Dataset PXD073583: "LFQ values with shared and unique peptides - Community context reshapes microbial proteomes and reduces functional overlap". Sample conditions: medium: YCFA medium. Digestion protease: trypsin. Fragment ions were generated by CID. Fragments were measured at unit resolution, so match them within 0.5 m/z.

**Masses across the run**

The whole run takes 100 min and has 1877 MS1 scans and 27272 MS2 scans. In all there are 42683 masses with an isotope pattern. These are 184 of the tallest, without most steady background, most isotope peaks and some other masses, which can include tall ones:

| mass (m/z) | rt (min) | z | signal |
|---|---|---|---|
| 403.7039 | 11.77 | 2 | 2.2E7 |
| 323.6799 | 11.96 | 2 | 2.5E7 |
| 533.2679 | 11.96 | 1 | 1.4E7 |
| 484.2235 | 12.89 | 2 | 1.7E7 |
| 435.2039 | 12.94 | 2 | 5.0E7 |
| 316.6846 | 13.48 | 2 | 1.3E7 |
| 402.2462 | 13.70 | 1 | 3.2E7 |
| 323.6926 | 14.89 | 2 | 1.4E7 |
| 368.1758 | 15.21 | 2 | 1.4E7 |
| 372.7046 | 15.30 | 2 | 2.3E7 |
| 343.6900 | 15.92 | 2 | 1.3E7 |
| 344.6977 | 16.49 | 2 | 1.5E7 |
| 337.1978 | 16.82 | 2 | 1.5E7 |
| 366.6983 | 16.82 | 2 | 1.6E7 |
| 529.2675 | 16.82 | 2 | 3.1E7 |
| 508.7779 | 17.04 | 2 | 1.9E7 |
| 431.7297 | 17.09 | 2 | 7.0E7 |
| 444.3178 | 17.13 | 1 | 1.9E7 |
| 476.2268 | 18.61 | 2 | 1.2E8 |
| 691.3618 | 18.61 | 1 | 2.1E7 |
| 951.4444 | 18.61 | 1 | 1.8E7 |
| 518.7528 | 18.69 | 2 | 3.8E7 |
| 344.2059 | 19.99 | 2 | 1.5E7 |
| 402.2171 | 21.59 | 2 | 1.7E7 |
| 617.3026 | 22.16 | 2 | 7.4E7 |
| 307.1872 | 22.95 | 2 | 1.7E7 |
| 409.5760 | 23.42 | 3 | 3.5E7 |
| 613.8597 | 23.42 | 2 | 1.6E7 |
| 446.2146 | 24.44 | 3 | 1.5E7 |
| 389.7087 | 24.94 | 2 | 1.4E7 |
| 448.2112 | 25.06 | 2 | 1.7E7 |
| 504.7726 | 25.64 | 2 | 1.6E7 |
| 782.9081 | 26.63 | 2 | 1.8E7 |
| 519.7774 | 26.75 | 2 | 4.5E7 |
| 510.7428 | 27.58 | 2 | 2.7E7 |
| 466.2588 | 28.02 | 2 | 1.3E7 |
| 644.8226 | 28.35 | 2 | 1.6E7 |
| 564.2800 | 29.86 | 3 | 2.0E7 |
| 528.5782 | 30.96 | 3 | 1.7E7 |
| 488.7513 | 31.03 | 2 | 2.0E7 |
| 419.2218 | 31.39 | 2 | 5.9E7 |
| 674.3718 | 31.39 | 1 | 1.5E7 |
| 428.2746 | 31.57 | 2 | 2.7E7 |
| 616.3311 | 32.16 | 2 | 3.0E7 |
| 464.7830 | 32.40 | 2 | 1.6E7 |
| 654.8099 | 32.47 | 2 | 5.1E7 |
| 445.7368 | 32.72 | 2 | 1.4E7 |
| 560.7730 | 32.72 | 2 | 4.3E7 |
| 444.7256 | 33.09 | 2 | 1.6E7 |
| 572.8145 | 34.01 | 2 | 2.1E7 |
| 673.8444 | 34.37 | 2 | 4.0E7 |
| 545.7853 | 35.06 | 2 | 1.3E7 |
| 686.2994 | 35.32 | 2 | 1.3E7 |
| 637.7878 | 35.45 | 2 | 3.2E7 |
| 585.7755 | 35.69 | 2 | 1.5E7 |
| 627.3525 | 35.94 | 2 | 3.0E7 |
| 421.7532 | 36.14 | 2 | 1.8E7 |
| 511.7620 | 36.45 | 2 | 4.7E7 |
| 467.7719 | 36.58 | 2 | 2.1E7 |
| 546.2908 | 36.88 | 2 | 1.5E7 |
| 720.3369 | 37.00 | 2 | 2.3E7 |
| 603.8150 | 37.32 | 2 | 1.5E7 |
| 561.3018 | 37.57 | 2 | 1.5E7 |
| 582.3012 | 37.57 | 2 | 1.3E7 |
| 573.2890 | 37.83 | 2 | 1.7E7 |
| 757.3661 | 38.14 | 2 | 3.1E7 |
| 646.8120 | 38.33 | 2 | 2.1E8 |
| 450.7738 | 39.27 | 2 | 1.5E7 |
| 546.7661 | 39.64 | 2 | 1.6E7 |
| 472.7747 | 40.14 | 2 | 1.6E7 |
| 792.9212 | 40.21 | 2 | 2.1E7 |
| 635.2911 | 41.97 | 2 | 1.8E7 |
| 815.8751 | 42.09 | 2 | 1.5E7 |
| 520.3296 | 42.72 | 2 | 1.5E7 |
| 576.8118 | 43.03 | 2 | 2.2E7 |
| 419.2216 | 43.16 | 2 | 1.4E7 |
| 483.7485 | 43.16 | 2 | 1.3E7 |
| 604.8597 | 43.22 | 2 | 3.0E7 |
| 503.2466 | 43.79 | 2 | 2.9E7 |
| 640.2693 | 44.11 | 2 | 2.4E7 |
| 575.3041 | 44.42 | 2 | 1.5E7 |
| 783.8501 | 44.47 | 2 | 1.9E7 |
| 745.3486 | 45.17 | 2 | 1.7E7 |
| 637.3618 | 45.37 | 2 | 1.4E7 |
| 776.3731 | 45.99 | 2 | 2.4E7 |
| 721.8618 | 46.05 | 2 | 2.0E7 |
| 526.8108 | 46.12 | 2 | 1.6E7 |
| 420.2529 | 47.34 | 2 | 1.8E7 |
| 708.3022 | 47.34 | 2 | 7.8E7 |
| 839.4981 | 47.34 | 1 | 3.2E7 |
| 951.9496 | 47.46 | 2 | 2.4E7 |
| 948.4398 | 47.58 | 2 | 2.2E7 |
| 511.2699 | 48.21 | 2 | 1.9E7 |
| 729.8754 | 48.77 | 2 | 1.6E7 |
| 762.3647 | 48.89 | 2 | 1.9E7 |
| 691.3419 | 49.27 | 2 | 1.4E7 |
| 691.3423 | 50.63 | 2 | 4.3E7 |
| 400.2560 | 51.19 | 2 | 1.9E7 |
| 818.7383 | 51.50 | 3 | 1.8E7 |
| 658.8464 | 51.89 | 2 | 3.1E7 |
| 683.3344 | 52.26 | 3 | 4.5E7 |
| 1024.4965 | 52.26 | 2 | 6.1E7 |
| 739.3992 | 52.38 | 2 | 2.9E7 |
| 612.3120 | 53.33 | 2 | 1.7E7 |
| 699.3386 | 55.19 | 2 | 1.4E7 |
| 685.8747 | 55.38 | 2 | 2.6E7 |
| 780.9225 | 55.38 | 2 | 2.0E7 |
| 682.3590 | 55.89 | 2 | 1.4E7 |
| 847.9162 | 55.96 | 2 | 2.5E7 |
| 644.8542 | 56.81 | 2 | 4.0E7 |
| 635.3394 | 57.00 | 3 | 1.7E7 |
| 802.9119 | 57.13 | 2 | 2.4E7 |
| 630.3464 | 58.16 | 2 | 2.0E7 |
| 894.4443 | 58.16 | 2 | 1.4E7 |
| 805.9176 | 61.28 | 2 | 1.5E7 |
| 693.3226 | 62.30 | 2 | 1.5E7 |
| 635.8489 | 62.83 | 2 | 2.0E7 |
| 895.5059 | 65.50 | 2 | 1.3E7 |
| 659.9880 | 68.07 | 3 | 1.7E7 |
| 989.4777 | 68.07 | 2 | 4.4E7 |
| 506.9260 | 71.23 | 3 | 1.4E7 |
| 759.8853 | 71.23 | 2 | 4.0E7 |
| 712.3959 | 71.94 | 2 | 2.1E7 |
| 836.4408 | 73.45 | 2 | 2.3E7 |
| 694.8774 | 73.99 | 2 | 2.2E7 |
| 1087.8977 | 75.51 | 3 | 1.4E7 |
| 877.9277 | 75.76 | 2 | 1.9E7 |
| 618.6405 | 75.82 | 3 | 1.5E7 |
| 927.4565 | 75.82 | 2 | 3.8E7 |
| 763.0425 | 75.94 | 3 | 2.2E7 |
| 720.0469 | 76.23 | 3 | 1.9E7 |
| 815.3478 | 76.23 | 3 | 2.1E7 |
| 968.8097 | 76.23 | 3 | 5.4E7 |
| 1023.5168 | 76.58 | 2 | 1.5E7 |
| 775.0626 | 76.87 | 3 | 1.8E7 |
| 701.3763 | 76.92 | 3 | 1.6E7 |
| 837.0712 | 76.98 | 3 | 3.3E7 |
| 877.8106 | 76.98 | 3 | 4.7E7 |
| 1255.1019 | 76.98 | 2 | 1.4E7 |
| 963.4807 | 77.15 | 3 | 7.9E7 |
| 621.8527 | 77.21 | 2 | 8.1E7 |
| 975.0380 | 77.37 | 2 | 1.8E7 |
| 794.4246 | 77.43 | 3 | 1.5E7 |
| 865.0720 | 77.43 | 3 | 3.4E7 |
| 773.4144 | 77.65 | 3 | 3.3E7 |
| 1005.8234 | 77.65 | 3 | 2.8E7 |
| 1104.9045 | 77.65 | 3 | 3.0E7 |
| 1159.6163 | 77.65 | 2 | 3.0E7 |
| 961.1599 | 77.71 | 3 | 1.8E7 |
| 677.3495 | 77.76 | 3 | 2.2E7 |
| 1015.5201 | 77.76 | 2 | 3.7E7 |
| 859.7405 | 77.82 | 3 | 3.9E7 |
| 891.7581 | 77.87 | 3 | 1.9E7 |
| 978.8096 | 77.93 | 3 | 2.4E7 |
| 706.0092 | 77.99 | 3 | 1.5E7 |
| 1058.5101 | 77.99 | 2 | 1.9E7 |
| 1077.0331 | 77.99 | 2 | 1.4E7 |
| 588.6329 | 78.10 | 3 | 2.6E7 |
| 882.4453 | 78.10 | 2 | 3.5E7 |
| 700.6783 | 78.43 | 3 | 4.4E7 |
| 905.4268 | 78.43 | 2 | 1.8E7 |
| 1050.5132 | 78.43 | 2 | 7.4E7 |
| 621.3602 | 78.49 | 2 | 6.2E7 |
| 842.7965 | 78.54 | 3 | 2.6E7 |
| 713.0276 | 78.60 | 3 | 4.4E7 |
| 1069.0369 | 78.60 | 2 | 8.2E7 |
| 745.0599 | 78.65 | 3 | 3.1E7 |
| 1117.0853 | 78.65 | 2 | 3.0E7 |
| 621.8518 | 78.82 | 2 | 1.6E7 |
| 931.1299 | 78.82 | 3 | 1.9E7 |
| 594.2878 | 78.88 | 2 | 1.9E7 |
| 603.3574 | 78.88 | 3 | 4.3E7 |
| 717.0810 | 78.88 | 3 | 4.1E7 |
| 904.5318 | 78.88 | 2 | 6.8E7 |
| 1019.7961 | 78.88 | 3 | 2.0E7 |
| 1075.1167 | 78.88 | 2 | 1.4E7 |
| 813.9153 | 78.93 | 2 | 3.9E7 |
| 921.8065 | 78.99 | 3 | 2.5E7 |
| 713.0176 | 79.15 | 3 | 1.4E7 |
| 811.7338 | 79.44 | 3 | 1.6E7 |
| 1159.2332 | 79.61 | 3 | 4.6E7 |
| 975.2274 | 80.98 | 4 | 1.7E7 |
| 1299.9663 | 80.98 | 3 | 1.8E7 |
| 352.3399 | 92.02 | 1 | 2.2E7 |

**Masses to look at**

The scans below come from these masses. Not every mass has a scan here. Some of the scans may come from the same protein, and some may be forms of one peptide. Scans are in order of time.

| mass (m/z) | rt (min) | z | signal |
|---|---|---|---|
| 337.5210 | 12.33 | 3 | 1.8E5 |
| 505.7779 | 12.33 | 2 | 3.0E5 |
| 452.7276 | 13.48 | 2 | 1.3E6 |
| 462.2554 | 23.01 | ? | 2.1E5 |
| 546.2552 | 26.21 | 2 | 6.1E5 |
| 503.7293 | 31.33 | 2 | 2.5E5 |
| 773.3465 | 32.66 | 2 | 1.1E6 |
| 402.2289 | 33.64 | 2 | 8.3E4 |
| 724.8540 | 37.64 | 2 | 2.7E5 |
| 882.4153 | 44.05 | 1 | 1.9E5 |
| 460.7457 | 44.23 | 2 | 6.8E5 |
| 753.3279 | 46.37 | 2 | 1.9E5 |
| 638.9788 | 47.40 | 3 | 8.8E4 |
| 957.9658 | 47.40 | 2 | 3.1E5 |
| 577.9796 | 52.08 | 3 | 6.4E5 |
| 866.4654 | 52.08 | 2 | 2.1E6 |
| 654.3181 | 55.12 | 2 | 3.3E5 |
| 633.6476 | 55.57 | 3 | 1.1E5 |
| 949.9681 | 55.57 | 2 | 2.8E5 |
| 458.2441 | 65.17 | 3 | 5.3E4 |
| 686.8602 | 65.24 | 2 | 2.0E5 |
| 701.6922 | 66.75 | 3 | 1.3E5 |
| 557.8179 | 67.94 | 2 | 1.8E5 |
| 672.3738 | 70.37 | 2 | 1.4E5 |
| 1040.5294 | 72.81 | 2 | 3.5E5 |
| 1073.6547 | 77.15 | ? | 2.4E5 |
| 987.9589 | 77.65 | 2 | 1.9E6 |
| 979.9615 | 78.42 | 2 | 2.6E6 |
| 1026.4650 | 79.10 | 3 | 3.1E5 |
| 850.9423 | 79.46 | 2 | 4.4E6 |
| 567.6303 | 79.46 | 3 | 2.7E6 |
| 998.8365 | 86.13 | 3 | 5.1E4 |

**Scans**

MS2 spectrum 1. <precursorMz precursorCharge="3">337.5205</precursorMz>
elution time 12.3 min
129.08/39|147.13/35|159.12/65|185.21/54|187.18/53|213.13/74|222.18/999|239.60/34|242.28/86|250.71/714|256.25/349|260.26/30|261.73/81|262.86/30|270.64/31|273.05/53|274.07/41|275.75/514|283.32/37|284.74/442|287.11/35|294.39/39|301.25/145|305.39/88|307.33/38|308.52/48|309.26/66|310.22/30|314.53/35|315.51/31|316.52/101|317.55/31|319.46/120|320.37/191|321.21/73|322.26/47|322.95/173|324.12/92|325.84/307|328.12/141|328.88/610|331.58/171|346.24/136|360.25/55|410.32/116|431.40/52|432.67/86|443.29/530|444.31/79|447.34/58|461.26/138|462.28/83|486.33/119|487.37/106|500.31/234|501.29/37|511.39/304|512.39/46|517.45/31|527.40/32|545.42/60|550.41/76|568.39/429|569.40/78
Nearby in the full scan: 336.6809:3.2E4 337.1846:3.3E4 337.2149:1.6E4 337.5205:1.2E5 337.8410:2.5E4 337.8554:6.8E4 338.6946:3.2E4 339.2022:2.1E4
Marked peaks: 222.18 y4^2; 250.71 y5^2; 443.29 y4; 275.75 b6-H2O^2; 284.74 b6^2; 568.39 b6; 256.25 b5^2; 511.39 b5; 500.31 y5; 331.58 precursor-H2O^3; 301.25 y6^2; 346.24 y3; 410.32 b4; 444.31 y4 13C; 569.40 b6 13C; 512.39 b5 13C; 501.29 y5 13C
Candidate: GRPVTGPGNR
Confidence: 0.90
Source protein: DNA-directed RNA polymerase subunit beta' (rpoC, A0A1M5ZRN0, Butyrivibrio fibrisolvens)

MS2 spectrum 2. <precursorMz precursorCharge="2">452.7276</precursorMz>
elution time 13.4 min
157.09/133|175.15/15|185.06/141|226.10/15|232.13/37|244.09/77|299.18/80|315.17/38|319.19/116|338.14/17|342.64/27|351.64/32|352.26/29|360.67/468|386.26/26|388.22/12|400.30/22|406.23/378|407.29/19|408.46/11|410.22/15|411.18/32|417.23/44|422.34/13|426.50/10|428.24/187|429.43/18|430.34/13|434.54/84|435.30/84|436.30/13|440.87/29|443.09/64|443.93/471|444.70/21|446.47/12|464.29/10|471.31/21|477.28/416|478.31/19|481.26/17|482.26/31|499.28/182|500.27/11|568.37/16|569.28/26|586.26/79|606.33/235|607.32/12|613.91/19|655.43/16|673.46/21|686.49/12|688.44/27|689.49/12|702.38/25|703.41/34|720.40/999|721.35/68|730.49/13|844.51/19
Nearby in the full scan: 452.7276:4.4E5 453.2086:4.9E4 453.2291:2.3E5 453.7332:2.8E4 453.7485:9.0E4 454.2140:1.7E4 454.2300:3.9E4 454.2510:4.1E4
Marked peaks: 720.40 y7; 443.93 precursor-H2O^2; 360.67 y7^2; 477.28 y5; 406.23 y4; 606.33 y6; 428.24 b4; 499.28 b5; 185.06 b2; 157.09 y1-H2O or a2; 319.19 y3; 299.18 b3; 586.26 b6; 721.35 y7 13C; 417.23 y8^2; 232.13 y2; 703.41 y7-NH3; 411.18 b4-NH3; 482.26 b5-NH3; 569.28 b6-NH3; 400.30 a4; 471.31 a5; 673.46 b7; 407.29 y4 13C; 478.31 y5 13C; 429.43 b4 13C; 607.32 y6 13C; 500.27 b5 13C
Candidate: AINEASSGR
Confidence: 0.99
Source protein: DNA-directed RNA polymerase subunit beta' (rpoC, A0A1M5ZRN0, Butyrivibrio fibrisolvens)

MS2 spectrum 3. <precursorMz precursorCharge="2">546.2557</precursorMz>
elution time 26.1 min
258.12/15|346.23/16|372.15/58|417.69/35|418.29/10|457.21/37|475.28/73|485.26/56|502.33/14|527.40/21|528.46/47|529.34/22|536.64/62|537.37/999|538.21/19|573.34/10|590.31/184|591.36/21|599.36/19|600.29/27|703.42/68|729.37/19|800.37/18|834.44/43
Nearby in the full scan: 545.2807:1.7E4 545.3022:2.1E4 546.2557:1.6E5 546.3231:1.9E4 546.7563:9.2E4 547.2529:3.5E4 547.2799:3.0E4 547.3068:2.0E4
Marked peaks: 537.37 precursor-H2O^2; 590.31 y5; 475.28 y4; 703.42 y6; 372.15 b3-NH3; 485.26 b4-NH3; 834.44 y7; 457.21 y4-H2O; 417.69 y7^2; 600.29 b5-NH3; 591.36 y5 13C; 800.37 b7-NH3; 346.23 y3; 502.33 b4
Candidate: QEMLDEAQK
Confidence: 0.99
Source protein: DNA-directed RNA polymerase subunit beta' (rpoC, A0A1M5ZRN0, Butyrivibrio fibrisolvens)

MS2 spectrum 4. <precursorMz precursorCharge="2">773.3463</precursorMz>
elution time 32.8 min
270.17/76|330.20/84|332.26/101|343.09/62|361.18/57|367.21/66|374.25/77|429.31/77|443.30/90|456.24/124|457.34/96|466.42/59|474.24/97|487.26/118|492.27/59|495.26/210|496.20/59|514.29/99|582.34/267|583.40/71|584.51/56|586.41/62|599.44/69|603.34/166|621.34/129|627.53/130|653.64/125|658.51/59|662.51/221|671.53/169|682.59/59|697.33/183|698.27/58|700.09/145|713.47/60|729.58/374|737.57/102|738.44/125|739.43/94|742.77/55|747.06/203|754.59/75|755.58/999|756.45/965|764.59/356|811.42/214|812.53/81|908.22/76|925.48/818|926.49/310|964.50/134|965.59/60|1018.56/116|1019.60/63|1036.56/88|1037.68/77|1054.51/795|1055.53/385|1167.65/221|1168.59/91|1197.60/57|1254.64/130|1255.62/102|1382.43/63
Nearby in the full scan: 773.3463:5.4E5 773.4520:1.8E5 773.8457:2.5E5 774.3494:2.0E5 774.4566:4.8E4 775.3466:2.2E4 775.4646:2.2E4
Marked peaks: 925.48 y8; 1054.51 y9; 1055.53 y9 13C; 764.59 precursor-H2O^2; 926.49 y8 13C; 582.34 y5; 662.51 y12-H2O^2; 1167.65 y10; 811.42 y7; 495.26 y4; 697.33 y6; 671.53 y12^2; 603.34 b6-H2O; 700.09 y13^2; 964.50 b9; 1254.64 y11; 621.34 b6; 1255.62 y11 13C; 332.26 y3; 474.24 b5-H2O; 1168.59 y10 13C; 1036.56 y9-H2O; 812.53 y7 13C; 583.40 y5 13C; 965.59 b9 13C; 496.20 y4 13C; 492.27 b5; 698.27 y6 13C; 1197.60 b11-NH3; 361.18 b4-H2O
Candidate: FGSSLENNDSYGQK
Confidence: 0.99
Source protein: 16S rRNA (Cytosine967-C5)-methyltransferase (SAMN02745229_03810, A0A1M6EXP0, Butyrivibrio fibrisolvens)

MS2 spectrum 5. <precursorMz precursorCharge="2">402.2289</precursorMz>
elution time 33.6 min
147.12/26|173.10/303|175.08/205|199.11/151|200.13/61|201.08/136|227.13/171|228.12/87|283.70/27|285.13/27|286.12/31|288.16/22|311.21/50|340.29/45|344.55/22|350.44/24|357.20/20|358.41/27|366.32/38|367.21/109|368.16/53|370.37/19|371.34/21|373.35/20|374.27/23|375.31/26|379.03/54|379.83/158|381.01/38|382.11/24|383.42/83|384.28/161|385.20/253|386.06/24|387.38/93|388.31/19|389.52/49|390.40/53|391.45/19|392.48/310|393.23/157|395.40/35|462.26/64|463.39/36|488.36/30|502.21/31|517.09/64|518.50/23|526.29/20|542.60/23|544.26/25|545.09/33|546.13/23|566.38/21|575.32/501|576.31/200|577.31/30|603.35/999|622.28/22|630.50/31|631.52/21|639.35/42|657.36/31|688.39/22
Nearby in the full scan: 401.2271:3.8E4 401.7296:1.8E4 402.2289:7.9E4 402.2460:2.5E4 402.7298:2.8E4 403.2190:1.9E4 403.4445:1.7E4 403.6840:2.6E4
Marked peaks: none
Candidate: no confident match

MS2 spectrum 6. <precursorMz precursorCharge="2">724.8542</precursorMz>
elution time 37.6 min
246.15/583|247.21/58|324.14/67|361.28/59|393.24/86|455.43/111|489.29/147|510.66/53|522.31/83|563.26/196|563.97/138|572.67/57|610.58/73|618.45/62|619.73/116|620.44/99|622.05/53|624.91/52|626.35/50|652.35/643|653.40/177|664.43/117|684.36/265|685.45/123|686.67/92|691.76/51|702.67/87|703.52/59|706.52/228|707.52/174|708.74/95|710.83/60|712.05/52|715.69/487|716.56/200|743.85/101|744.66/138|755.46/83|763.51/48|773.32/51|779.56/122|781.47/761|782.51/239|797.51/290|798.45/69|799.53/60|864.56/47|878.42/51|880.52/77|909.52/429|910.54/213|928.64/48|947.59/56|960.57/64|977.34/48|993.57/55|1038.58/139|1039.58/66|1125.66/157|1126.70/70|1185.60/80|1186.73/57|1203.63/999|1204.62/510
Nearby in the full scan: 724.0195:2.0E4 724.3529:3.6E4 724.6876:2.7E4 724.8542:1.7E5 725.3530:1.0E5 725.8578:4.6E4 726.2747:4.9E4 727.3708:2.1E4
Marked peaks: 1203.63 b10; 781.47 y6; 652.35 y5; 246.15 y2; 1204.62 b10 13C; 715.69 precursor-H2O^2; 909.52 y7; 797.51 b7; 782.51 y6 13C; 910.54 y7 13C; 563.26 y9^2; 653.40 y5 13C; 1125.66 y9; 489.29 y4; 1038.58 y8; 779.56 b7-H2O; 455.43 y7^2; 393.24 b4-H2O; 522.31 b5-H2O; 1185.60 b10-H2O; 1126.70 y9 13C; 798.45 b7 13C; 324.14 b3; 1039.58 y8 13C; 960.57 b8; 361.28 y3; 763.51 y6-H2O
Candidate: [-17.0265]-QVLSEKEYQDAR
Confidence: 0.99
Source protein: DNA-directed RNA polymerase subunit beta' (rpoC, A0A1M5ZRN0, Butyrivibrio fibrisolvens)

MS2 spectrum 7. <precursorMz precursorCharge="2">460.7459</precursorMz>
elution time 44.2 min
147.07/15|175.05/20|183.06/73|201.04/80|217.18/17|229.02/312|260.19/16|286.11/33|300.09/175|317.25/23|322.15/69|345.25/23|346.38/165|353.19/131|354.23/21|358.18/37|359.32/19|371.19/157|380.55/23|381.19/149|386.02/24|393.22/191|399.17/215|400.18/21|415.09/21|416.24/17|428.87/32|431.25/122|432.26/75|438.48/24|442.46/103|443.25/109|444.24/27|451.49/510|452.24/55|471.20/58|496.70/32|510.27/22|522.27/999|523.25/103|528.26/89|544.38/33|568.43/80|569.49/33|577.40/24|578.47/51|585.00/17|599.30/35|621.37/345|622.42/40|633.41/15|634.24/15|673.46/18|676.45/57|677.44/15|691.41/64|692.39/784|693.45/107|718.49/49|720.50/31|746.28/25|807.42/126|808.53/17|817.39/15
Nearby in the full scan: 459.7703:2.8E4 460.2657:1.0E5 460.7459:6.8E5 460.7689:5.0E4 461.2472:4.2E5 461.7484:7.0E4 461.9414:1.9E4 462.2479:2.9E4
Marked peaks: 522.27 y4; 692.39 y6; 451.49 precursor-H2O^2; 621.37 y5; 229.02 b2; 399.17 b4; 393.22 y3; 300.09 b3; 371.19 a4; 381.19 b4-H2O; 807.42 y7; 693.45 y6 13C; 523.25 y4 13C; 528.26 b5; 201.04 a2; 322.15 y2; 622.42 y5 13C; 599.30 b6; 746.28 b7; 510.27 b5-H2O; 400.18 b4 13C; 808.53 y7 13C
Candidate: LDAVEAFR
Confidence: 0.99
Source protein: DNA-directed RNA polymerase subunit beta' (rpoC, A0A1M5ZRN0, Butyrivibrio fibrisolvens)

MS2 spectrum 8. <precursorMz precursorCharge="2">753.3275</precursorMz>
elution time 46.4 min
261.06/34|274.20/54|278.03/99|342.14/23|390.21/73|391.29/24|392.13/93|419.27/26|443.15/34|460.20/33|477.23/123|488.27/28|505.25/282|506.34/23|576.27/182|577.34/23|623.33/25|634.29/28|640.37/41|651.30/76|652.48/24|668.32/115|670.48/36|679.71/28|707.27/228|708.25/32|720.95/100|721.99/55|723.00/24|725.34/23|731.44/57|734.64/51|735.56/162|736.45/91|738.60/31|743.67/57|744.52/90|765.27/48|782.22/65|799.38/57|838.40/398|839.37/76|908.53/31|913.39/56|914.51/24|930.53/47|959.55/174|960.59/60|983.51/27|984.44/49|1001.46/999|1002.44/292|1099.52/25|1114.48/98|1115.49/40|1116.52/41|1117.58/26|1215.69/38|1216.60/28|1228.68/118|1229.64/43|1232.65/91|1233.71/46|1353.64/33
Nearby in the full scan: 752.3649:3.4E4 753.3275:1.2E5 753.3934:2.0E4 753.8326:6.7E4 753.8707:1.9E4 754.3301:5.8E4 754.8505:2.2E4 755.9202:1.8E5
Marked peaks: 1001.46 y9; 838.40 y8; 1002.44 y9 13C; 505.25 y5 or b4; 707.27 y7; 576.27 y6; 477.23 a4; 1228.68 y11; 668.32 b5; 278.03 b2; 1114.48 y10; 392.13 b3; 744.52 precursor-H2O^2; 651.30 b5-NH3; 839.37 y8 13C; 390.21 y4; 799.38 b6; 913.39 b7-NH3; 930.53 b7; 1229.64 y11 13C; 640.37 a5; 1116.52 b9; 1115.49 y10 13C; 261.06 b2-NH3; 708.25 y7 13C; 1117.58 b9 13C; 1099.52 b9-NH3; 914.51 b7-NH3 13C; 391.29 y4 13C; 652.48 b5-NH3 13C; 577.34 y6 13C
Candidate: YNNIYMMADSGAR
Confidence: 0.95
Source protein: DNA-directed RNA polymerase subunit beta' (rpoC, A0A1M5ZRN0, Butyrivibrio fibrisolvens)

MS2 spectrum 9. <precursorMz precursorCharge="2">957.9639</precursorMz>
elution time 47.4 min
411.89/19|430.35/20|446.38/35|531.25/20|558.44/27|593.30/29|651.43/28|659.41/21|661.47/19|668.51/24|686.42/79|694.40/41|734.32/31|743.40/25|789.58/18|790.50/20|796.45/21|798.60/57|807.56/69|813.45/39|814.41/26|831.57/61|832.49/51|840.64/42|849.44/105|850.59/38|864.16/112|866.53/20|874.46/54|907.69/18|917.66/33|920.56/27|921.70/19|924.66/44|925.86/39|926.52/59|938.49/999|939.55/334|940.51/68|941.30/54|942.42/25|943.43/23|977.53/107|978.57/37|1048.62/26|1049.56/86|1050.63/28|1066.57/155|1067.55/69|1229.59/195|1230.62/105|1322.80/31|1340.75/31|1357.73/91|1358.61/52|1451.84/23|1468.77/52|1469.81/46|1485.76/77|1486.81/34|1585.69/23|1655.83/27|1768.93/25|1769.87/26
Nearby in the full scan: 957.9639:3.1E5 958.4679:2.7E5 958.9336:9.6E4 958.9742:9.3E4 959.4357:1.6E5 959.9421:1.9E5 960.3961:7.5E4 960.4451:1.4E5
Marked peaks: 938.49 y8; 939.55 y8 13C; 1229.59 y10; 1066.57 y9; 864.16 y14^2; 977.53 b8; 849.44 b7; 1230.62 y10 13C; 1357.73 y11; 1049.56 y9-NH3; 686.42 b6; 1485.76 y12; 807.56 y13^2; 1067.55 y9 13C; 831.57 b7-H2O; 1468.77 y12-NH3; 1358.61 y11 13C; 694.40 y6; 850.59 b7 13C; 978.57 b8 13C; 446.38 y4; 1486.81 y12 13C; 1340.75 y11-NH3; 593.30 y5; 1050.63 y9-NH3 13C; 558.44 b5; 920.56 y8-H2O; 1655.83 b14; 1769.87 b15 13C; 1048.62 y9-H2O; 743.40 y12^2; 1768.93 b15; 668.51 b6-H2O; 1451.84 b12-H2O; 430.35 b4; 921.70 y8-H2O 13C
Candidate: STLQQQYQPM[+15.9949]TFDAIK
Confidence: 0.99
Source protein: DNA-directed RNA polymerase subunit beta' (rpoC, A0A1M5ZRN0, Butyrivibrio fibrisolvens)

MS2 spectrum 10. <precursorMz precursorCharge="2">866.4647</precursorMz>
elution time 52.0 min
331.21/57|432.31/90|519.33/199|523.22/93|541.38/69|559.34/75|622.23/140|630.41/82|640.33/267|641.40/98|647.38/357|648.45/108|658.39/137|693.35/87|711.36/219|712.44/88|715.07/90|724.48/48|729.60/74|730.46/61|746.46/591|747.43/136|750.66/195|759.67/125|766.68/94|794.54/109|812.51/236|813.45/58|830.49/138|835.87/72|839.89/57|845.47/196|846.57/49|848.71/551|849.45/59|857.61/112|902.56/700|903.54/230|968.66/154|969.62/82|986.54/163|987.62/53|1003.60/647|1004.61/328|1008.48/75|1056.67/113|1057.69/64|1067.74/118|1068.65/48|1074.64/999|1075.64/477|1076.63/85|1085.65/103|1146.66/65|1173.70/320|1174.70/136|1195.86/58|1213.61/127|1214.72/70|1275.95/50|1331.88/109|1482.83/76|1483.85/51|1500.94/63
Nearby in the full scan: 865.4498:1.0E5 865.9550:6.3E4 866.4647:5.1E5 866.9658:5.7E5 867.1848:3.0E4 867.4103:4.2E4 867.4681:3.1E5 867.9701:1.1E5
Marked peaks: 1074.64 y11; 902.56 y9; 1003.60 y10; 746.46 y7; 1075.64 y11 13C; 647.38 y6; 1004.61 y10 13C; 1173.70 y12; 640.33 b7-H2O; 812.51 b9-H2O; 903.54 y9 13C; 711.36 b8-H2O; 519.33 y5; 845.47 y8; 750.66 y16-H2O^2; 986.54 b11; 830.49 b9; 658.39 b7; 1174.70 y12 13C; 747.43 y7 13C; 1213.61 b13; 759.67 y16^2; 1056.67 y11-H2O; 857.61 precursor-H2O^2; 1331.88 y14; 648.45 y6 13C; 1085.65 b12; 641.40 b7-H2O 13C; 432.31 y4; 715.07 y15-H2O^2; 712.44 b8-H2O 13C; 630.41 a7 or y6-NH3; 1482.83 b16-H2O; 559.34 b6; 1214.72 b13 13C; 541.38 b6-H2O; 331.21 y3; 987.62 b11 13C; 846.57 y8 13C
Candidate: TLADGTVATGVVQSTVGR
Confidence: 0.99
Source protein: DNA-directed RNA polymerase subunit beta' (rpoC, A0A1M5ZRN0, Butyrivibrio fibrisolvens)

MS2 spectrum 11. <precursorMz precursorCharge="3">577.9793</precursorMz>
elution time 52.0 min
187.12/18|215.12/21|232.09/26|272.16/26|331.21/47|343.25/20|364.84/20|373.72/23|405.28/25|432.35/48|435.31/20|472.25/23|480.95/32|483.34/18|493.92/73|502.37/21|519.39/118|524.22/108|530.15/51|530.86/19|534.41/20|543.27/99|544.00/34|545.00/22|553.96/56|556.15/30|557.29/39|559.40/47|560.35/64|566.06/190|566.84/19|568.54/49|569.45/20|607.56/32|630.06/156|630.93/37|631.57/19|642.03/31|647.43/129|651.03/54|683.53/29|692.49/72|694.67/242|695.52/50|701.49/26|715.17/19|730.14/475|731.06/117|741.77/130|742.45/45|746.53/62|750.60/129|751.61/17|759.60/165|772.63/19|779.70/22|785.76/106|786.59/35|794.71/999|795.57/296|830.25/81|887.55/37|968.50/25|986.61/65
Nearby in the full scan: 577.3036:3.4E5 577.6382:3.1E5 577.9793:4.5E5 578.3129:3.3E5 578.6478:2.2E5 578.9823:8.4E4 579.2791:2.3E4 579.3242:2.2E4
Same neutral mass as scan 10, in a different charge state and at about the same time. The peaks in common include scan 10's b6, b11, y3, y4, y5, y6, y7 and y16^2.
Marked peaks: 759.60 y16^2; 647.43 y6; 750.60 y16-H2O^2; 519.39 y5; 543.27 b12^2; 692.49 b15-H2O^2; 986.61 b11; 746.53 y7; 651.03 b14^2; 432.35 y4; 331.21 y3; 559.40 b6; 887.55 b10; 607.56 b13^2; 435.31 b10-H2O^2; 534.41 b12-H2O^2
Candidate: TLADGTVATGVVQSTVGR
Confidence: 0.99
Source protein: DNA-directed RNA polymerase subunit beta' (rpoC, A0A1M5ZRN0, Butyrivibrio fibrisolvens)

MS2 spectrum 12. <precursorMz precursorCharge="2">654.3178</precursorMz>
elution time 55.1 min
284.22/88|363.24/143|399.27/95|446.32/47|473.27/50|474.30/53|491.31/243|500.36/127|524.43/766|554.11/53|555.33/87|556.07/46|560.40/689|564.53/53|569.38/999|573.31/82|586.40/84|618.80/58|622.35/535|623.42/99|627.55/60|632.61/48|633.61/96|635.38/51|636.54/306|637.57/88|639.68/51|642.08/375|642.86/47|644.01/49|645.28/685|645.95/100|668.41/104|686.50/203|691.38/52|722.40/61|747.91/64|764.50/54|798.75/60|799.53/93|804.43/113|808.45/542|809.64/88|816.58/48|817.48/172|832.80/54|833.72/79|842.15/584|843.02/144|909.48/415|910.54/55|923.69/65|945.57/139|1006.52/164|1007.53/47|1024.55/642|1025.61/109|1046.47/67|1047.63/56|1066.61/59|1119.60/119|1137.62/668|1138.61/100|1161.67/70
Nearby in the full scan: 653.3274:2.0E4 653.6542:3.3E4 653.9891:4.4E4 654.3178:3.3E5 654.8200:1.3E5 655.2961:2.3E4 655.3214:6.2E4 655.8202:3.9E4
Marked peaks: 569.38 y9^2; 645.28 precursor-H2O^2; 1137.62 y9; 1024.55 y8; 808.45 y6; 622.35 y5; 909.48 y7; 491.31 y4; 686.50 b6; 817.48 b7; 1006.52 y8-H2O; 363.24 y3; 945.57 b8; 500.36 b5; 1119.60 y9-H2O; 1025.61 y8 13C; 668.41 b6-H2O; 1138.61 y9 13C; 623.42 y5 13C; 399.27 b4; 799.53 b7-H2O; 284.22 b3; 809.64 y6 13C; 1161.67 b10; 1046.47 b9; 618.80 y10^2; 1047.63 b9 13C; 910.54 y7 13C; 474.30 y4-NH3; 473.27 y4-H2O; 446.32 y7-H2O^2
Candidate: AVIDTWMQTDK
Confidence: 0.99
Source protein: DNA-directed RNA polymerase subunit beta' (rpoC, A0A1M5ZRN0, Butyrivibrio fibrisolvens)

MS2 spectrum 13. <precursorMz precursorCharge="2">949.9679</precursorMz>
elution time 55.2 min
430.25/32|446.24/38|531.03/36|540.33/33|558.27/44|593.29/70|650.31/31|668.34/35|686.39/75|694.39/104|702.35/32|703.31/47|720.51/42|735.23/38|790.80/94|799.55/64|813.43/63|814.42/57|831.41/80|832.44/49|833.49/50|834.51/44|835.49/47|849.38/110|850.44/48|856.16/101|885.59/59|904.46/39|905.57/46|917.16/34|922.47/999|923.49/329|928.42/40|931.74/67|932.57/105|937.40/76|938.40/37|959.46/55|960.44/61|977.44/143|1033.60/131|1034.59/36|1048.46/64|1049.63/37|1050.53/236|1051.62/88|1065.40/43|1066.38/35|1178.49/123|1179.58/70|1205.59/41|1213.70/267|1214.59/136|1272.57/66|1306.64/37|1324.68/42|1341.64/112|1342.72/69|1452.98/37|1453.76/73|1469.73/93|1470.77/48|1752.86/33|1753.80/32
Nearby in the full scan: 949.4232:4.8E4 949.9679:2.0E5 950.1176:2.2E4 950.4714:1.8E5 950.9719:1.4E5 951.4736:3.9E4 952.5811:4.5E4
Relative to scan 9, the neutral mass is about 15.99 Da lighter. Recurring here: scan 9's b4, b5, b6, b7, b8, y4, y5 and y6. Shifted by that mass: scan 9's b15 to 1752.86, y8 to 922.47, y9 to 1050.53, y10 to 1213.70, y11 to 1341.64.
Marked peaks: 922.47 y8; 923.49 y8 13C; 1213.70 y10; 1050.53 y9; 977.44 b8; 1214.59 y10 13C; 1033.60 y9-NH3; 1341.64 y11; 849.38 b7; 694.39 y6; 856.16 y14^2; 1469.73 y12; 1051.62 y9 13C; 831.41 b7-H2O; 686.39 b6; 1453.76 b12; 593.29 y5; 1342.72 y11 13C; 799.55 y13^2; 960.44 b8-NH3; 959.46 b8-H2O; 1470.77 y12 13C; 850.44 b7 13C; 558.27 b5; 1324.68 y11-NH3; 1205.59 b10; 904.46 y8-H2O; 446.24 y4; 1306.64 b11; 1034.59 y9-NH3 13C; 668.34 b6-H2O; 540.33 b5-H2O; 1752.86 b15; 1753.80 b15 13C; 430.25 b4
Candidate: STLQQQYQPMTFDAIK
Confidence: 0.99
Source protein: DNA-directed RNA polymerase subunit beta' (rpoC, A0A1M5ZRN0, Butyrivibrio fibrisolvens)

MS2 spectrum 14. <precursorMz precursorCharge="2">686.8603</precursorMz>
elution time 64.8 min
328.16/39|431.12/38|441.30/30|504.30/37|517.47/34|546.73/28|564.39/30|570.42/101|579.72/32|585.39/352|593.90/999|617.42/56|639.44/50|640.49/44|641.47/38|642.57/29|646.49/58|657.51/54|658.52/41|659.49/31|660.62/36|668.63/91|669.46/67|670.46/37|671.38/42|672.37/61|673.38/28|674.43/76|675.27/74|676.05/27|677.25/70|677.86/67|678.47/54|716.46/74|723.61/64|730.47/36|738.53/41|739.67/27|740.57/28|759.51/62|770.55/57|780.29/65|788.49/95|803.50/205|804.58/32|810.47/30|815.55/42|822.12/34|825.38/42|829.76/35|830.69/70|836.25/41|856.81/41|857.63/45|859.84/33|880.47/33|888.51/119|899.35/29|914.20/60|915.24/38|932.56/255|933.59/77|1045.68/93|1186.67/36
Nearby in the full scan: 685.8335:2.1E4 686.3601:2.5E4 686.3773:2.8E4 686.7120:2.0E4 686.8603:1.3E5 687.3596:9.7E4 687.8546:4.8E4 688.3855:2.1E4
Marked peaks: 585.39 y5; 932.56 y8; 803.50 y7; 570.42 b5; 788.49 b7; 1045.68 y9; 933.59 y8 13C; 716.46 y6; 770.55 b7-H2O; 657.51 b6; 639.44 b6-H2O; 804.58 y7 13C; 441.30 b4
Candidate: VDIIESMPEALR
Confidence: 0.99
Source protein: 16S rRNA (Cytosine967-C5)-methyltransferase (SAMN02745229_03810, A0A1M6EXP0, Butyrivibrio fibrisolvens)

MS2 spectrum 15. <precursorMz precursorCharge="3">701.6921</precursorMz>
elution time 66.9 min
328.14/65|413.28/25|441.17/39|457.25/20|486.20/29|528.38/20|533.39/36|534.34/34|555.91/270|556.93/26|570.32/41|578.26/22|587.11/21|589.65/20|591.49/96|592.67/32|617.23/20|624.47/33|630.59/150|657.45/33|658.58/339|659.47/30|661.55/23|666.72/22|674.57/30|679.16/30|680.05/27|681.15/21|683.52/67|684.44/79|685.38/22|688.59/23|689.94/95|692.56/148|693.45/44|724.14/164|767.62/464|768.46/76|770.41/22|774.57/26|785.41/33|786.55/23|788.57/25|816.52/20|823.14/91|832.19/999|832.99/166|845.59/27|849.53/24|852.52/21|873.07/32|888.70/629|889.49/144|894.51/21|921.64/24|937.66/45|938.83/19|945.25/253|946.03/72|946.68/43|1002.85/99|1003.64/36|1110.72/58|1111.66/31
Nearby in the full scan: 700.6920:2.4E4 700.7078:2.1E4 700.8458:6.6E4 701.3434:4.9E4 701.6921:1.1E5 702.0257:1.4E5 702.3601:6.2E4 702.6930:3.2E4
Compared with scan 14, the neutral mass is about 730.35 Da heavier. The peaks in common include scan 14's b4, b5 and b6.
Marked peaks: 832.19 y15^2; 888.70 y16^2; 767.62 y14^2; 658.58 y12^2; 945.25 y17^2; 724.14 y13^2; 630.59 y17^3; 692.56 y6; 1002.85 y18^2; 823.14 y15-H2O^2; 328.14 b3; 693.45 y6 13C; 570.32 b5; 441.17 b4; 657.45 b6; 770.41 b7-H2O
Candidate: VDIIESMPEALRGEESLSK
Confidence: 0.99
Source protein: 16S rRNA (Cytosine967-C5)-methyltransferase (SAMN02745229_03810, A0A1M6EXP0, Butyrivibrio fibrisolvens)

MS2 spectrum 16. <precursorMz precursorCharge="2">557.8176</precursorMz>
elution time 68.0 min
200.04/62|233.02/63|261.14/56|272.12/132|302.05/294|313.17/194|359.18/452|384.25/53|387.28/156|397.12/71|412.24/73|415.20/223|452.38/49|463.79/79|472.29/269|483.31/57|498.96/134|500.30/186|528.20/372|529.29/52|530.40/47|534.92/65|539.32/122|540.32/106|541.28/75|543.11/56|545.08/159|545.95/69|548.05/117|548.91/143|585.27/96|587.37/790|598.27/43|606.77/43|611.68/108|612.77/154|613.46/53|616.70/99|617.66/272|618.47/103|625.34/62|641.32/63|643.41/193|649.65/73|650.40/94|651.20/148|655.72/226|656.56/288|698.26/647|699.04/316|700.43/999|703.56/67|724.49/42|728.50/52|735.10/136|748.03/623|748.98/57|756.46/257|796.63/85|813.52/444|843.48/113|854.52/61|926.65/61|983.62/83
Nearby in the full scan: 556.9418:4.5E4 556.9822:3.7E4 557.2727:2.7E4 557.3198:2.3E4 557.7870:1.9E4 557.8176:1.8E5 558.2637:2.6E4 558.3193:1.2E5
Marked peaks: 700.43 y6; 587.37 y5; 359.18 y3; 813.52 y7; 528.20 b5; 302.05 b3; 472.29 y4; 756.46 b7; 415.20 b4; 643.41 b6; 500.30 a5; 387.28 a4; 548.91 precursor-H2O^2; 272.12 y2; 843.48 b8; 983.62 y9; 463.79 y8^2; 625.34 b6-H2O; 926.65 y8; 529.29 b5 13C; 728.50 a7
Candidate: MGLLLDISPR
Confidence: 0.45
Competing matches: MGLILDLSPR (confidence 0.45); MGLILDISPR (confidence 0.10)
Source protein: DNA-directed RNA polymerase subunit beta' (rpoC, A0A1M5ZRN0, Butyrivibrio fibrisolvens)

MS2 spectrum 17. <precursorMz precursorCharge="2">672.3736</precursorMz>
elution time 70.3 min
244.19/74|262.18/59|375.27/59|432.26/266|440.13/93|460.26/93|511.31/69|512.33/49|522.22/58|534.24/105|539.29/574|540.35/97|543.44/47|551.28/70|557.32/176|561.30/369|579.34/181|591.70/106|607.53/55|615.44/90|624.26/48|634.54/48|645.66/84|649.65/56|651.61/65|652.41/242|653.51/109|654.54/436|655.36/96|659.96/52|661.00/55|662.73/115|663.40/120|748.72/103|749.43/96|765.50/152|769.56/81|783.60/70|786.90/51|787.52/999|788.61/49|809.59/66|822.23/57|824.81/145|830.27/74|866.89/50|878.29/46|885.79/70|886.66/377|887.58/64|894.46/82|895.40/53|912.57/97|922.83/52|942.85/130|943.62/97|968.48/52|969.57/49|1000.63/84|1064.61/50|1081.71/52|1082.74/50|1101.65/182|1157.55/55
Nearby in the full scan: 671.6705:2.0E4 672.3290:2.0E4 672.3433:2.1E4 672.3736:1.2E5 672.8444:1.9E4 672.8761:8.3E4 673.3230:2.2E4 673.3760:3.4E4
Marked peaks: 787.52 y7; 539.29 b5-H2O; 886.66 y8; 561.30 y5; 432.26 y4; 652.41 b6-H2O; 1101.65 y10; 557.32 b5; 765.50 b7-H2O; 663.40 precursor-H2O^2; 653.51 b6-H2O 13C; 912.57 b8; 440.13 b4-H2O; 1000.63 y9; 894.46 b8-H2O; 769.56 y7-H2O; 244.19 y2-H2O; 783.60 b7; 887.58 y8 13C; 262.18 y2; 375.27 y3; 895.40 b8-H2O 13C; 1064.61 b10-H2O; 788.61 y7 13C; 969.57 b9
Candidate: ELTNVLLEGLDK
Confidence: 0.99
Source protein: DNA-directed RNA polymerase subunit beta' (rpoC, A0A1M5ZRN0, Butyrivibrio fibrisolvens)

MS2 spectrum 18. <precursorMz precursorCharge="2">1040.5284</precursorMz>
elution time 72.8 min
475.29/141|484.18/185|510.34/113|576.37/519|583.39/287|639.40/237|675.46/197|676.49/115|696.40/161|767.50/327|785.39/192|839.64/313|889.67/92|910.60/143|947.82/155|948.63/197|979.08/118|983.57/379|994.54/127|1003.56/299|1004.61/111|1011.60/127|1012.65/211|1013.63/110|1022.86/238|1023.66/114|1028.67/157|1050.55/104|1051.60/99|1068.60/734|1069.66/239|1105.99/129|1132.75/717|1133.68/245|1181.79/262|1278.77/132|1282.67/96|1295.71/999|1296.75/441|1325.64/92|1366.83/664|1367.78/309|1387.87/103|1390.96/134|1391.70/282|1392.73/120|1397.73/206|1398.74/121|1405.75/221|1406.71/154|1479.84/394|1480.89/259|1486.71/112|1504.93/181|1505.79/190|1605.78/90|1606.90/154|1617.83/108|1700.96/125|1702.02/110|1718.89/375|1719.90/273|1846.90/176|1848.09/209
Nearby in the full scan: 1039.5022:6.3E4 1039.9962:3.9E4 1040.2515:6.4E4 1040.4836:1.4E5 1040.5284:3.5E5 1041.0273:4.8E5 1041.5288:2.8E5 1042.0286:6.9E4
Marked peaks: 1295.71 y11; 1132.75 y10; 1366.83 y12; 576.37 y5; 1296.75 y11 13C; 1479.84 y13; 1718.89 b16; 767.50 b8-H2O; 1367.78 y12 13C; 1003.56 y9; 583.39 b6-H2O; 1719.90 b16 13C; 1480.89 y13 13C; 1133.68 y10 13C; 1405.75 b13; 1848.09 b17 13C; 675.46 y6; 948.63 b9; 785.39 b8; 484.18 b5-H2O; 1846.90 b17; 696.40 b7-H2O; 947.82 y17^2; 1406.71 b13 13C; 475.29 y4; 1700.96 b16-H2O; 676.49 y6 13C; 1486.71 b14-H2O; 1004.61 y9 13C; 1702.02 b16-H2O 13C; 889.67 y8; 1605.78 b15
Candidate: SVDEAVLAYENDVVTLQSK
Confidence: 0.99
Source protein: DNA-directed RNA polymerase subunit beta' (rpoC, A0A1M5ZRN0, Butyrivibrio fibrisolvens)

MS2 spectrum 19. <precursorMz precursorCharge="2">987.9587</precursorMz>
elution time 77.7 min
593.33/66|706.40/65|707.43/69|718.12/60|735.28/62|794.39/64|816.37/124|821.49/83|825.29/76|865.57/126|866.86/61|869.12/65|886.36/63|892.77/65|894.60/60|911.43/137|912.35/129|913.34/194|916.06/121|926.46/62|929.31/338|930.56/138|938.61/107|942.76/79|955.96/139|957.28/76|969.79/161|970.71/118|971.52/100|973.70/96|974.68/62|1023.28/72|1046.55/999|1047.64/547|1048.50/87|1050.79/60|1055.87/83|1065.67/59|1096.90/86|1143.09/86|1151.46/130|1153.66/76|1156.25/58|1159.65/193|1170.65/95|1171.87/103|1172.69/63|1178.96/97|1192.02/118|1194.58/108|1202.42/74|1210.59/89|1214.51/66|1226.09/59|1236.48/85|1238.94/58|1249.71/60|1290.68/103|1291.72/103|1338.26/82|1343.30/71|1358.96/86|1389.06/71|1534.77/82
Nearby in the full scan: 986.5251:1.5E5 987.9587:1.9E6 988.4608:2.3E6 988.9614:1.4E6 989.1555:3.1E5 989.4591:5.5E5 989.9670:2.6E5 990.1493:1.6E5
Marked peaks: 1046.55 y9; 1047.64 y9 13C; 929.31 b7; 1159.65 y10; 911.43 b7-H2O; 816.37 b6; 1290.68 y11; 1291.72 y11 13C; 821.49 y7; 593.33 y5; 706.40 y6
Candidate: FM[+15.9949]FNEMLPQDLGFVDR
Confidence: 0.65
Competing matches: FMFNEM[+15.9949]LPQDLGFVDR (confidence 0.25)
Source protein: DNA-directed RNA polymerase subunit beta' (rpoC, A0A1M5ZRN0, Butyrivibrio fibrisolvens)

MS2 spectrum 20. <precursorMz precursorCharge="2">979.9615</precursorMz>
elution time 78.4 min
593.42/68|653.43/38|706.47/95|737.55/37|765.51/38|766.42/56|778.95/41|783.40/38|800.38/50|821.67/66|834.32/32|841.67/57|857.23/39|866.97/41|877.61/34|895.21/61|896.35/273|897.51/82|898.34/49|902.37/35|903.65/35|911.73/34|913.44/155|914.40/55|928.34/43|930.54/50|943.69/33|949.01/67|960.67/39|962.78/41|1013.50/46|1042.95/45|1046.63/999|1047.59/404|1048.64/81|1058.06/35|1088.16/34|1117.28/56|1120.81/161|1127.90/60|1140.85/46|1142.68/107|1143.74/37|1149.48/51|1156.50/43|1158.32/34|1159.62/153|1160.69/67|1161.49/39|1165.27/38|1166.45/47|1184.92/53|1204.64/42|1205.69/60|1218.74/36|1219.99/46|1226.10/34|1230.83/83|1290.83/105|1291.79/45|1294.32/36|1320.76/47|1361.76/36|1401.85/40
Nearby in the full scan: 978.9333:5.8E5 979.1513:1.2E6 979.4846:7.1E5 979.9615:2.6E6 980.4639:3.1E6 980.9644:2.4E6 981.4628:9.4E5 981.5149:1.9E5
Marked peaks: 1046.63 y9; 1047.59 y9 13C; 896.35 b7-NH3; 913.44 b7; 1159.62 y10; 1142.68 y10-NH3; 1290.83 y11; 706.47 y6; 897.51 b7-NH3 13C; 593.42 y5; 1160.69 y10 13C; 821.67 y7; 914.40 b7 13C; 800.38 b6; 1291.79 y11 13C; 1401.85 y12-H2O; 783.40 b6-NH3; 1143.74 y10-NH3 13C
Candidate: FMFNEMLPQDLGFVDR
Confidence: 0.90
Source protein: DNA-directed RNA polymerase subunit beta' (rpoC, A0A1M5ZRN0, Butyrivibrio fibrisolvens)

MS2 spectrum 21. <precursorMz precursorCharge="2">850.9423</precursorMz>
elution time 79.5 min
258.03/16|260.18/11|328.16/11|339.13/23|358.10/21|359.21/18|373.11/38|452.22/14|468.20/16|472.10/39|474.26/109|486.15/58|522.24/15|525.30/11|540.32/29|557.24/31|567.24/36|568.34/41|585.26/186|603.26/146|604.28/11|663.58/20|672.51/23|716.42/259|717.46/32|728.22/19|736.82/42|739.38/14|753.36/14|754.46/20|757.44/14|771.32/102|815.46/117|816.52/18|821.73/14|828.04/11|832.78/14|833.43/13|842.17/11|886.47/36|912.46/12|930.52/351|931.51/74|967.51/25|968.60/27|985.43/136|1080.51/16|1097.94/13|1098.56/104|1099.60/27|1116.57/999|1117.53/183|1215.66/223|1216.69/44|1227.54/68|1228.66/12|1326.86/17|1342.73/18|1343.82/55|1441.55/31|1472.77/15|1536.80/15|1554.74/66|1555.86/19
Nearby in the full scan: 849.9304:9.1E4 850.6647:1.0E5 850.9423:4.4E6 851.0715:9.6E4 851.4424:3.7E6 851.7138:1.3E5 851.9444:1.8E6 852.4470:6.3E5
Marked peaks: 1116.57 y9; 930.52 y8; 716.42 y6; 1215.66 y10; 585.26 b5; 1117.53 y9 13C; 603.26 y5; 985.43 b8; 815.46 y7; 474.26 y4; 1098.56 b9; 771.32 b6; 931.51 y8 13C; 1227.54 b10; 1554.74 b13; 486.15 b4; 1343.82 y11; 1216.69 y10 13C; 736.82 y12^2; 568.34 b5-NH3; 567.24 b5-H2O; 886.47 b7; 717.46 y6 13C; 557.24 a5; 1441.55 b12; 967.51 b8-H2O; 672.51 y11^2; 358.10 b3; 1555.86 b13 13C; 816.52 y7 13C; 1228.66 b10 13C; 604.28 y5 13C; 260.18 y2
Candidate: LDEQVWDVLEDVIK
Confidence: 0.99
Source protein: DNA-directed RNA polymerase subunit beta' (rpoC, A0A1M5ZRN0, Butyrivibrio fibrisolvens)

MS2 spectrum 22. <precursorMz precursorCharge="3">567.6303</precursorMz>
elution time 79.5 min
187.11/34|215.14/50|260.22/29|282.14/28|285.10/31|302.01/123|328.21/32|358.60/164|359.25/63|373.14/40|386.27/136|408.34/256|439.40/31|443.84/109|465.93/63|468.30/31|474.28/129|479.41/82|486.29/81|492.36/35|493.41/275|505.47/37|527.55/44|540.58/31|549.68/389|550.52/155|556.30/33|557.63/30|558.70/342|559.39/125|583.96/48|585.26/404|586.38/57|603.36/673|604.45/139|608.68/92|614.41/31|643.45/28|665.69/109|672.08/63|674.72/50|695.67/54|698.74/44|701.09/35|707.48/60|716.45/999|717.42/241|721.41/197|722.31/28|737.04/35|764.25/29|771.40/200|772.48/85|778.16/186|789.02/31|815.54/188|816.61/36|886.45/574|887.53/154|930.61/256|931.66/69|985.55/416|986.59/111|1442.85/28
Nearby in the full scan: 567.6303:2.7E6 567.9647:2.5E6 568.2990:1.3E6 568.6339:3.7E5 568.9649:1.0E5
Same neutral mass as scan 21, in a different charge state and at about the same time. The peaks in common include scan 21's b8, y2, y4, y5, y6, y7, y8 and y12^2.
Marked peaks: 716.45 y6; 603.36 y5; 886.45 b7; 985.55 b8; 585.26 b5; 549.68 b9^2; 558.70 y9^2; 493.41 b8^2; 930.61 y8; 408.34 y7^2; 717.42 y6 13C; 771.40 b6; 721.41 b12^2; 815.54 y7; 778.16 b13^2; 887.53 b7 13C; 604.45 y5 13C; 386.27 b6^2; 474.28 y4; 986.59 b8 13C; 443.84 b7^2; 608.68 y10^2; 772.48 b6 13C; 486.29 b4; 931.66 y8 13C; 465.93 y8^2; 672.08 b11^2; 359.25 y3; 816.61 y7 13C; 737.04 y12^2; 468.30 b4-H2O; 614.41 b10^2; 260.22 y2
Candidate: LDEQVWDVLEDVIK
Confidence: 0.99
Source protein: DNA-directed RNA polymerase subunit beta' (rpoC, A0A1M5ZRN0, Butyrivibrio fibrisolvens)

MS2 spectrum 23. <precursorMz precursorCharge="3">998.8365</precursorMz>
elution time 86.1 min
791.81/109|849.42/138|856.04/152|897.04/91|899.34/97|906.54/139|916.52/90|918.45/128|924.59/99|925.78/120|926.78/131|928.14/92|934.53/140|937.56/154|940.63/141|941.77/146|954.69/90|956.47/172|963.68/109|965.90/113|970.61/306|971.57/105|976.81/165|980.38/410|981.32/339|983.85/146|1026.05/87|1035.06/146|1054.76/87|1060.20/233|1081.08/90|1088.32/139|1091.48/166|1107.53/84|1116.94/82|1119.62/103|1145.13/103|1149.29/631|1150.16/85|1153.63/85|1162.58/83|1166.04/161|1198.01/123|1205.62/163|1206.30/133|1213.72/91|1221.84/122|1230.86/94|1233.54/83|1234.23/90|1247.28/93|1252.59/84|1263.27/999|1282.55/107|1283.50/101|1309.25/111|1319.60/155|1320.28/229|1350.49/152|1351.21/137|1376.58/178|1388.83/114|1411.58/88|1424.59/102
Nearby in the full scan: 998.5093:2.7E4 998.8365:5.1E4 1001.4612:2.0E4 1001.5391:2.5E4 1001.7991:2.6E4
Marked peaks: 1263.27 y22^2; 1149.29 y20^2; 970.61 y17^2; 1091.48 y19^2; 1205.62 y21^2; 1319.60 y23^2; 1035.06 y18^2; 906.54 y16^2
Candidate: ELLIDIDLEQDYAQLKEEVETSSGQK isolated at M+1
Confidence: 0.90
Source protein: DNA-directed RNA polymerase subunit beta' (rpoC, A0A1M5ZRN0, Butyrivibrio fibrisolvens)

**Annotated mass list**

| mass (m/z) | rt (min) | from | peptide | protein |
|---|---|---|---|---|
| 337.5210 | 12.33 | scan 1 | GRPVTGPGNR | rpoC |
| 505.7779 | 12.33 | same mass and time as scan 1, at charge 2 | GRPVTGPGNR | rpoC |
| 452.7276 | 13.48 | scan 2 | AINEASSGR | rpoC |
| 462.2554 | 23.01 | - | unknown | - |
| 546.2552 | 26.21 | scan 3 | QEMLDEAQK | rpoC |
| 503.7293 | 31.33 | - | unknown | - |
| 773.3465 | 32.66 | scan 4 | FGSSLENNDSYGQK | 16S rRNA (Cytosine967-C5)-methyltransferase (A0A1M6EXP0) |
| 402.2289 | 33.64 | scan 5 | unknown | - |
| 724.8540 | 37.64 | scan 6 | [-17.0265]-QVLSEKEYQDAR | rpoC |
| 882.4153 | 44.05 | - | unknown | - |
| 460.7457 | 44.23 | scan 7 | LDAVEAFR | rpoC |
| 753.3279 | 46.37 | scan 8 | YNNIYMMADSGAR | rpoC |
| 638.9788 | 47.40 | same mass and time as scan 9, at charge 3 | STLQQQYQPM[+15.9949]TFDAIK | rpoC |
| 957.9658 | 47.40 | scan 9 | STLQQQYQPM[+15.9949]TFDAIK | rpoC |
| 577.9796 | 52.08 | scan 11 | TLADGTVATGVVQSTVGR | rpoC |
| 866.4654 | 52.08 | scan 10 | TLADGTVATGVVQSTVGR | rpoC |
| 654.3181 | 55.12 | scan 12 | AVIDTWMQTDK | rpoC |
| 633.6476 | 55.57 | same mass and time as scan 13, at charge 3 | STLQQQYQPMTFDAIK | rpoC |
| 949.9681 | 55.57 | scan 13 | STLQQQYQPMTFDAIK | rpoC |
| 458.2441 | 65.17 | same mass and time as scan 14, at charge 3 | VDIIESMPEALR | 16S rRNA (Cytosine967-C5)-methyltransferase (A0A1M6EXP0) |
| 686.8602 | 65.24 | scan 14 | VDIIESMPEALR | 16S rRNA (Cytosine967-C5)-methyltransferase (A0A1M6EXP0) |
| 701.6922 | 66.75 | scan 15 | VDIIESMPEALRGEESLSK | 16S rRNA (Cytosine967-C5)-methyltransferase (A0A1M6EXP0) |
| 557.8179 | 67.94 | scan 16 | MGLLLDISPR (I or L uncertain) | rpoC |
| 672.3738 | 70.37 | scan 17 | ELTNVLLEGLDK | rpoC |
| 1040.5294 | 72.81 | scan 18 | SVDEAVLAYENDVVTLQSK | rpoC |
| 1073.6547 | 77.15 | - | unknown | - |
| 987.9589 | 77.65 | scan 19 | FM[+15.9949]FNEMLPQDLGFVDR (site uncertain) | rpoC |
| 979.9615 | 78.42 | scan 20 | FMFNEMLPQDLGFVDR | rpoC |
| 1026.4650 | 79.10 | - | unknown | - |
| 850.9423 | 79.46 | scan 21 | LDEQVWDVLEDVIK | rpoC |
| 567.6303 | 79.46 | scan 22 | LDEQVWDVLEDVIK | rpoC |
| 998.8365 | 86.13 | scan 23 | ELLIDIDLEQDYAQLKEEVETSSGQK isolated at M+1 | rpoC |

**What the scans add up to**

- Scans 1, 2, 3, 6, 7, 8, 9, 10, 11, 12, 13, 16, 17, 18, 19, 20, 21, 22 and 23: 15 peptides of DNA-directed RNA polymerase subunit beta' (rpoC, A0A1M5ZRN0, Butyrivibrio fibrisolvens). These scans cover residues 9-33, 136-145, 170-181, 199-224, 232-239, 324-333, 415-428, 540-558, 566-599, 669-677 and 699-734 of its 1242 residues.
- Scans 4, 14 and 15: 3 peptides of 16S rRNA (Cytosine967-C5)-methyltransferase (SAMN02745229_03810, A0A1M6EXP0, Butyrivibrio fibrisolvens). These scans cover residues 290-303 and 448-466 of its 491 residues.